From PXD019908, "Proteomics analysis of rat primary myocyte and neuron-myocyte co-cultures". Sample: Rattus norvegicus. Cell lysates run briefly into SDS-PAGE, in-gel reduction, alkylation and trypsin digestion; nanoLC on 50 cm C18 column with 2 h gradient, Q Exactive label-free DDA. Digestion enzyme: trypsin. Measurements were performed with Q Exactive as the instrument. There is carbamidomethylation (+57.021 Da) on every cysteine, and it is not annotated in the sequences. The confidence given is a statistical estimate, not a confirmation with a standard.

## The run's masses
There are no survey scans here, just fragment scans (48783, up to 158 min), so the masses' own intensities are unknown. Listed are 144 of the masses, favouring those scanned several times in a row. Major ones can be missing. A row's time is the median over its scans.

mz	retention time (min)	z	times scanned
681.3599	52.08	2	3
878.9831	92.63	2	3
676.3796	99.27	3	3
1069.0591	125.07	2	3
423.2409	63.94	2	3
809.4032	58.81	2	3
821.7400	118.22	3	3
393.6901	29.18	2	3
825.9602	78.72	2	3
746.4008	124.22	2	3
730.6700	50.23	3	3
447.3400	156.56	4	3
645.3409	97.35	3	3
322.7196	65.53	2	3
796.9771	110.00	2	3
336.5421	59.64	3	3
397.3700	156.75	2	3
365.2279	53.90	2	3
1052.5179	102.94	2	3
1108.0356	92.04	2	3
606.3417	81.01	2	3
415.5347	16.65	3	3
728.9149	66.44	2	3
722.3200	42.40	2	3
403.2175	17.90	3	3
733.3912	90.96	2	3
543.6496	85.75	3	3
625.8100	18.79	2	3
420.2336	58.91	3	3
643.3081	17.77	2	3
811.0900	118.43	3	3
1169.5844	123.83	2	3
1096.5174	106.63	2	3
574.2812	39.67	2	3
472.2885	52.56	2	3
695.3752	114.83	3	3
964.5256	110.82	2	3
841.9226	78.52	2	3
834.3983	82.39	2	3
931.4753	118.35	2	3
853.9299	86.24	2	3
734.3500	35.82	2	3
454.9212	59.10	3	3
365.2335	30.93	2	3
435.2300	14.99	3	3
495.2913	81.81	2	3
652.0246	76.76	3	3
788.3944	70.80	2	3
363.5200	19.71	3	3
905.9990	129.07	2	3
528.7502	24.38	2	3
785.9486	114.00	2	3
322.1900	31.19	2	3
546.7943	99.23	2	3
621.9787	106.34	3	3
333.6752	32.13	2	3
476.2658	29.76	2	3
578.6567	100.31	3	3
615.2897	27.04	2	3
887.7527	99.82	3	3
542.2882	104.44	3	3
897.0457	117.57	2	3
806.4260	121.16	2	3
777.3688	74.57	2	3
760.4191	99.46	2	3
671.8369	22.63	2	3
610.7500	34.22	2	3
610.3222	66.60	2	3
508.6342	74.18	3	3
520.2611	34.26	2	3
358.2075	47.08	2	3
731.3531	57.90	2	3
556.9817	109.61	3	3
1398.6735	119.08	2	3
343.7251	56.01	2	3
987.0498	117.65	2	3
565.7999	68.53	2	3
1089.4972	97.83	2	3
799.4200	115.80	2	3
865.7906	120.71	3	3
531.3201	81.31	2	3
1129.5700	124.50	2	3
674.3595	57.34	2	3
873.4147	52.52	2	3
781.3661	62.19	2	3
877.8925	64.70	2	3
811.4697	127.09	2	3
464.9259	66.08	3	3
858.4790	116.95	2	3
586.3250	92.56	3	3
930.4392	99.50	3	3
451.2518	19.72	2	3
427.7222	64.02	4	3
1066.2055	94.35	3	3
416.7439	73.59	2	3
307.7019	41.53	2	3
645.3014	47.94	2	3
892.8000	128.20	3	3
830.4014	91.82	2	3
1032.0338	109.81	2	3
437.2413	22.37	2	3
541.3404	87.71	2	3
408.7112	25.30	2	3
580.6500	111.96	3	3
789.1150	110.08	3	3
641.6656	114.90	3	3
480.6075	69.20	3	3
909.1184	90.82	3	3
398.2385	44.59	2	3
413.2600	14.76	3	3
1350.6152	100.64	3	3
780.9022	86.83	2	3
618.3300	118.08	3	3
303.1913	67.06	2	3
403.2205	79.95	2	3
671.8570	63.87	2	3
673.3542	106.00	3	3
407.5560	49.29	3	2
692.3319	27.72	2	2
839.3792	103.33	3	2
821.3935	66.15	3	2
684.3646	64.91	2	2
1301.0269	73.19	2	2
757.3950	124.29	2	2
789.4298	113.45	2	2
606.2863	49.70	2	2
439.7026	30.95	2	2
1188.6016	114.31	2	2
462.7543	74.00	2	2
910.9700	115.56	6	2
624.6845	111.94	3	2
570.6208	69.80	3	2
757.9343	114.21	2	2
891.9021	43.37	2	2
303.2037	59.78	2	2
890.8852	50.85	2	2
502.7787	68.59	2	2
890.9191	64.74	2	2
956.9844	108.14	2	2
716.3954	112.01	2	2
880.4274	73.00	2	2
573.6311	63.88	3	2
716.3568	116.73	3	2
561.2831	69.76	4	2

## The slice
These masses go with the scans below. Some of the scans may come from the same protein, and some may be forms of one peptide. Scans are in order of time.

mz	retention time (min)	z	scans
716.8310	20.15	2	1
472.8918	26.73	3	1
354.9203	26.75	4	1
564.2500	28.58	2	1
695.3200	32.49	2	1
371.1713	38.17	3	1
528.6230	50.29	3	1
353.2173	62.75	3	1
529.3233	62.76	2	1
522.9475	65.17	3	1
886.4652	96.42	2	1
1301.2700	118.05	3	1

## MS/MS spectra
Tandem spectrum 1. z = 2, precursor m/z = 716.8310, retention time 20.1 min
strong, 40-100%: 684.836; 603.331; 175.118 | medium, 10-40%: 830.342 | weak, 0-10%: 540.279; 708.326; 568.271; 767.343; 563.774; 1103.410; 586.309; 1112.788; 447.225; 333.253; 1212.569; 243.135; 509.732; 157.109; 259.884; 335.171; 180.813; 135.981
Top hit: IETSHM[+15.9949]DGTNRR
Reliability: very likely, 90%
Other possibilities: none
From: Nidogen 1 (Nid1, F1LM84)
Identified fragments: y1-H2O = 157.109 | y1 = 175.118 | b2 = 243.135 | a5 = 540.279 | b5 = 568.271 | y5-NH3 = 586.309 | y5 = 603.331 | prec-CH4SO^2 = 684.836 | prec-NH3^2 = 708.326 | b7 = 830.342

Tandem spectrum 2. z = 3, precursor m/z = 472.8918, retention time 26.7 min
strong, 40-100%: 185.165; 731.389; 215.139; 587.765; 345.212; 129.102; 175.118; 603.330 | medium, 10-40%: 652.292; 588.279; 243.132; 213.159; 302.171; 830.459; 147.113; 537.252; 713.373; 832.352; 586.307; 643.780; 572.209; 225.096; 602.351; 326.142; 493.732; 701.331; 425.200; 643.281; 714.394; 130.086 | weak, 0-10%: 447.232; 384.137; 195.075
Against scan 1, this peptide measures about 15.99 Da lighter. Recurring here: scan 1's b2, y1 and y5.
Top hit: IETSHMDGTNRR
Reliability: near certain, 99%
Other possibilities: none
From: Nidogen 1 (Nid1, F1LM84)
Identified fragments: y1 = 175.118 | a2 = 215.139 | int SH = 225.096 | b2 = 243.132 | y5^2 = 302.171 | int TSH = 326.142 | y7^2 = 425.200 | y8^2 = 493.732 | y9^2 = 537.252 | y5-NH3 = 586.307 | y10^2 = 587.765 | y5 = 603.330 | y11-H2O^2 = 643.281 | y11-NH3^2 = 643.780 | y11^2 = 652.292 | y6-NH3 = 701.331

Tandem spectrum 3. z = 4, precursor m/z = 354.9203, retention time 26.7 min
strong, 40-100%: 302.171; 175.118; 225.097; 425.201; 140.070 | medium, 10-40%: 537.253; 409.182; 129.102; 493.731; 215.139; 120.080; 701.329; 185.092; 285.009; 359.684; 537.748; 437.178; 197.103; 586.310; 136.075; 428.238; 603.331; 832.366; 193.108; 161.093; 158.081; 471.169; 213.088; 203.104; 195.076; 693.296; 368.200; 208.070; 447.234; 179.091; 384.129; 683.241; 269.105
Same neutral mass as scan 2, in a different charge state and at about the same time. Shared peaks include that scan's y1, y5, y5^2, y7^2, y8^2 and y9^2.
Top hit: IETSHMDGTNRR
Reliability: near certain, 99%
Other possibilities: none
From: Nidogen 1 (Nid1, F1LM84)
Identified fragments: y1 = 175.118 | int SH-CO = 197.103 | a2 = 215.139 | int SH = 225.097 | int HM = 269.105 | y5^2 = 302.171 | y6^2 = 359.684 | y7^2 = 425.201 | y3-NH3 = 428.238 | y8^2 = 493.731 | y9^2 = 537.253 | y5-NH3 = 586.310 | y5 = 603.331 | y6-NH3 = 701.329 | y7-NH3 = 832.366

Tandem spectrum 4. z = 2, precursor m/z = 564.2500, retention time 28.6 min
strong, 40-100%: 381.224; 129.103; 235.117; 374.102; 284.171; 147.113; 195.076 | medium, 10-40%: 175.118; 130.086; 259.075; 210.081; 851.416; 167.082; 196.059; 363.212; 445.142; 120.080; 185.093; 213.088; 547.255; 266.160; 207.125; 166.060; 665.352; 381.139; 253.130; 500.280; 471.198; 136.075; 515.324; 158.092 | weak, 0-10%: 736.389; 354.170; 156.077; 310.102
Top hit: EM[+15.9949]DAFHPHK
Reliability: near certain, 99%
Other possibilities: none
From: Nidogen 1 (Nid1, F1LM84)
Identified fragments: immonium F = 120.080 | y1-H2O = 129.103 | y1-NH3 = 130.086 | y1 = 147.113 | int HP-CO = 207.125 | b2-CH4SO = 213.088 | int HP = 235.117 | b2-H2O = 259.075 | y2-H2O = 266.160 | y2 = 284.171 | y3-H2O = 363.212 | b3-H2O = 374.102 | y3 = 381.224 | b4-H2O = 445.142 | int DAFH = 471.198 | y5 = 665.352 | y6 = 736.389 | y7 = 851.416

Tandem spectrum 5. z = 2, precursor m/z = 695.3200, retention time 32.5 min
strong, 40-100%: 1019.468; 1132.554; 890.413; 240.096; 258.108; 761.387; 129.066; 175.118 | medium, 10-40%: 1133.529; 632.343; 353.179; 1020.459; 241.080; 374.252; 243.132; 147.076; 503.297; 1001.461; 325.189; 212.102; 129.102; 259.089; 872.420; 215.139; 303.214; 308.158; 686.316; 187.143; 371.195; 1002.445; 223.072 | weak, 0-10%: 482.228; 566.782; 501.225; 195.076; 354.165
Top hit: EQLEEEEEAKR
Reliability: very likely, 90%
Other possibilities: none
From: a variant or close relative of Myosin-9 (Myh9, Q62812)
Identified fragments: y1 = 175.118 | b2-H2O = 240.096 | b2-NH3 = 241.080 | b2 = 258.108 | y2 = 303.214 | y5-NH3^2 = 308.158 | b3-H2O = 353.179 | b3-NH3 = 354.165 | b3 = 371.195 | y3 = 374.252 | b4-H2O = 482.228 | y8-H2O^2 = 501.225 | y4 = 503.297 | y9^2 = 566.782 | y5 = 632.343 | prec-H2O^2 = 686.316 | y6 = 761.387 | y7-H2O = 872.420 | y7 = 890.413 | y8-H2O = 1001.461 | y8-NH3 = 1002.445 | y8 = 1019.468 | y9 = 1132.554

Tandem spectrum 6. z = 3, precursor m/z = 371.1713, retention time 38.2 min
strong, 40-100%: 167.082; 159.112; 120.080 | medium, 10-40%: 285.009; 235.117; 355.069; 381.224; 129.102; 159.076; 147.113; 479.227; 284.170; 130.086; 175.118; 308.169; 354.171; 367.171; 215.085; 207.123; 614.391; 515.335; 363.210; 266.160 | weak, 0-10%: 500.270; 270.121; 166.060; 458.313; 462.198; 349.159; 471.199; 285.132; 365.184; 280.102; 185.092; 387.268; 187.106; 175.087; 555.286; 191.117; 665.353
Relative to scan 4, this peptide measures about 15.99 Da lighter. Shared peaks include that scan's y1, y2, y3 and y5.
Top hit: EMDAFHPHK
Reliability: very likely, 95%
Other possibilities: none
From: Nidogen 1 (Nid1, F1LM84)
Identified fragments: immonium F = 120.080 | y1-H2O = 129.102 | y1-NH3 = 130.086 | y1 = 147.113 | y3^2 = 191.117 | y2-H2O = 266.160 | y2 = 284.170 | y3 = 381.224 | y4-H2O = 500.270 | y5 = 665.353

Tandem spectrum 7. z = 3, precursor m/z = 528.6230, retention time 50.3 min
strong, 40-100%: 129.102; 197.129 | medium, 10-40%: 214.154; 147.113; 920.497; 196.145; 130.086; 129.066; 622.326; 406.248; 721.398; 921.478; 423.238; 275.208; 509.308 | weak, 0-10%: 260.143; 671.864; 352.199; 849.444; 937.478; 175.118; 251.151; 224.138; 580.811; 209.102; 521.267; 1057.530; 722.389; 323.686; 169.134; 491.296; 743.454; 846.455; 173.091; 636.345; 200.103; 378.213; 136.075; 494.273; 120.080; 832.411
Top hit: QIATLHAQVTDMKK
Reliability: near certain, 99%
Other possibilities: none
From: Myosin-9 (Myh9, Q62812)
Identified fragments: y1-H2O = 129.102 | y1-NH3 = 130.086 | y1 = 147.113 | int AT = 173.091 | int AQ = 200.103 | int HA = 209.102 | a2 = 214.154 | b2-H2O = 224.138 | int LH = 251.151 | int MK = 260.143 | y2 = 275.208 | b6-H2O^2 = 323.686 | y6-H2O^2 = 352.199 | y3 = 406.248 | b8-H2O^2 = 423.238 | b5-H2O = 509.308 | y4 = 521.267 | b11-H2O^2 = 580.811 | y5 = 622.326 | y11^2 = 636.345 | y12^2 = 671.864 | y6 = 721.398 | y7-NH3 = 832.411 | b8-NH3 = 846.455 | y7 = 849.444 | y8 = 920.497 | y9 = 1057.530

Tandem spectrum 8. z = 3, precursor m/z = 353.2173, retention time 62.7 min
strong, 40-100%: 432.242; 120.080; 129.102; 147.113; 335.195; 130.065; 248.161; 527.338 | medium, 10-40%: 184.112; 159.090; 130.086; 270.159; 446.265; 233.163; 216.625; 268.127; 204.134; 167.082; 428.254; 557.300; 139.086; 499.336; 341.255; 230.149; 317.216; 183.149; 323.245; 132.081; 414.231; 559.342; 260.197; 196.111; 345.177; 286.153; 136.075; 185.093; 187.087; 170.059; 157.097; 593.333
Top hit: KLVWVPSTK
Reliability: near certain, 99%
Other possibilities: none
From: Myosin-9 (Myh9, Q62812)
Identified fragments: y1-H2O = 129.102 | y1-NH3 = 130.086 | y1 = 147.113 | int PS-CO = 157.097 | immonium W = 159.090 | int PS-H2O = 167.082 | int PS = 185.093 | y4^2 = 216.625 | y2-H2O = 230.149 | y2 = 248.161 | int VW = 286.153 | b3-H2O = 323.245 | y3 = 335.195 | b3 = 341.255 | y4-H2O = 414.231 | y4 = 432.242 | a4 = 499.336 | b4 = 527.338

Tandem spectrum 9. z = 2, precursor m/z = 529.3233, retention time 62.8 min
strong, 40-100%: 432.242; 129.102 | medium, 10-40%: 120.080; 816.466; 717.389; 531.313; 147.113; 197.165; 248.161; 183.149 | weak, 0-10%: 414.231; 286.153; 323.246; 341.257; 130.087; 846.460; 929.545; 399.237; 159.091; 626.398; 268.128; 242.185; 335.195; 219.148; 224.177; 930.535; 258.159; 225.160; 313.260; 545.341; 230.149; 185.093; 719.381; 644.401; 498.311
The same neutral mass as scan 8, at another charge and at about the same time. Shared peaks include that scan's b3, y1, y2, y3 and y4.
Top hit: KLVWVPSTK
Reliability: near certain, 99%
Other possibilities: none
From: Myosin-9 (Myh9, Q62812)
Identified fragments: y1-H2O = 129.102 | y1-NH3 = 130.087 | y1 = 147.113 | immonium W = 159.091 | int PS = 185.093 | b2-H2O = 224.177 | b2-NH3 = 225.160 | y2-H2O = 230.149 | b2 = 242.185 | y2 = 248.161 | int VW-CO = 258.159 | int VW = 286.153 | a3 = 313.260 | b3-H2O = 323.246 | y3 = 335.195 | b3 = 341.257 | int LVW = 399.237 | y4-H2O = 414.231 | y4 = 432.242 | int LVWV = 498.311 | y5 = 531.313 | b5 = 626.398 | y6 = 717.389 | y7 = 816.466 | y8 = 929.545

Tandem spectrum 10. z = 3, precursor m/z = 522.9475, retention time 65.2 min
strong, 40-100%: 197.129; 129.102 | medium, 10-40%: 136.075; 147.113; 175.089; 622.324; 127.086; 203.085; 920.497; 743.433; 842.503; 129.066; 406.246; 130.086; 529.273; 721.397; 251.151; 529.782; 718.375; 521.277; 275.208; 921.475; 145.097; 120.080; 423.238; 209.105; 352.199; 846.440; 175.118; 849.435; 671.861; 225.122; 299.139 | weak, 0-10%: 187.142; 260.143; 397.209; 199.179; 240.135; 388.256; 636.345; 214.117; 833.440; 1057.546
Against scan 7, this peptide measures about 17.03 Da lighter. Shared peaks include that scan's y4, y5, y6, y7, y8, y9, y11^2 and y12^2.
Top hit: [-17.0265]-QIATLHAQVTDMKK
Reliability: near certain, 99%
Other possibilities: none
From: Myosin-9 (Myh9, Q62812)
Identified fragments: y1-H2O = 129.102 | y1-NH3 = 130.086 | y1 = 147.113 | a2 = 197.129 | int HA = 209.105 | b2 = 225.122 | int LH = 251.151 | int MK = 260.143 | y2 = 275.208 | y6-H2O^2 = 352.199 | b4 = 397.209 | y3 = 406.246 | int ATLH = 423.238 | y4 = 521.277 | y9^2 = 529.273 | y5 = 622.324 | y11^2 = 636.345 | y12^2 = 671.861 | b7 = 718.375 | y6 = 721.397 | b8 = 846.440 | y7 = 849.435 | y8 = 920.497 | y9 = 1057.546

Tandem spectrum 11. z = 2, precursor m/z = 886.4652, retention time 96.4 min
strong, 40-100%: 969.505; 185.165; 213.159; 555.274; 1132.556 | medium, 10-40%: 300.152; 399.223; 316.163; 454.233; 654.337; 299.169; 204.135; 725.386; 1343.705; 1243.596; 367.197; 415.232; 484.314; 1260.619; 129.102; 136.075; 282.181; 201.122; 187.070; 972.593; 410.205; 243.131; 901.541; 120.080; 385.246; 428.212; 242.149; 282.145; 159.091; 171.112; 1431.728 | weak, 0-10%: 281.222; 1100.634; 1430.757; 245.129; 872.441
Top hit: VLEGLQYPFAVTSYGK
Reliability: near certain, 99%
Other possibilities: none
From: Nidogen 1 (Nid1, F1LM84)
Identified fragments: immonium F = 120.080 | y1-H2O = 129.102 | immonium Y = 136.075 | int GL = 171.112 | a2 = 185.165 | int EG = 187.070 | int VT = 201.122 | y2 = 204.135 | b2 = 213.159 | int LQ = 242.149 | int LE = 243.131 | int PF = 245.129 | int GLQ = 299.169 | int PFA = 316.163 | y3 = 367.197 | b4 = 399.223 | int PFAV = 415.232 | y8-NH3^2 = 428.212 | y4 = 454.233 | y5 = 555.274 | y6 = 654.337 | y7 = 725.386 | y8 = 872.441 | y9 = 969.505 | y10 = 1132.556 | y11-NH3 = 1243.596 | y11 = 1260.619 | y13 = 1430.757

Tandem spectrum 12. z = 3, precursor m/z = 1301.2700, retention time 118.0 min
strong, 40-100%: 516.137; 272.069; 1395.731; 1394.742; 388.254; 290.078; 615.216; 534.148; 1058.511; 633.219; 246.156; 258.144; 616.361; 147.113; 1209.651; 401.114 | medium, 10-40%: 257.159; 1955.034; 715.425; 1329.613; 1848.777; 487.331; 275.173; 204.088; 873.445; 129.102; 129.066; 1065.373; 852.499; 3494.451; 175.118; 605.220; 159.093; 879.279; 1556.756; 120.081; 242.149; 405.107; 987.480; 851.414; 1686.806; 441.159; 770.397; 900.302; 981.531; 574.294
Top hit: unidentified

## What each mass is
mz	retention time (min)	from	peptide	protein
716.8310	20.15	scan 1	IETSHM[+15.9949]DGTNRR	Nid1
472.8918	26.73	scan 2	IETSHMDGTNRR	Nid1
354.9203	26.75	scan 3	IETSHMDGTNRR	Nid1
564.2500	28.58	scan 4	EM[+15.9949]DAFHPHK	Nid1
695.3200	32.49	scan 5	EQLEEEEEAKR	a variant or close relative of Myh9
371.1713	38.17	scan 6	EMDAFHPHK	Nid1
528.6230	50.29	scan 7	QIATLHAQVTDMKK	Myh9
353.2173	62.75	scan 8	KLVWVPSTK	Myh9
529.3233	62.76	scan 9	KLVWVPSTK	Myh9
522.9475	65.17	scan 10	[-17.0265]-QIATLHAQVTDMKK	Myh9
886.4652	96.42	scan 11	VLEGLQYPFAVTSYGK	Nid1
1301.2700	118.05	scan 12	no label	-

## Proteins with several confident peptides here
- Scans 1, 2, 3, 4, 6 and 11: 3 peptides of Nidogen 1 (Nid1, F1LM84). These scans cover residues 1089-1100, 1145-1160 and 1182-1190 of its 1246 residues.
- Scans 5, 7, 8, 9 and 10: 3 peptides of Myosin-9 (Myh9, Q62812) or of its close relatives.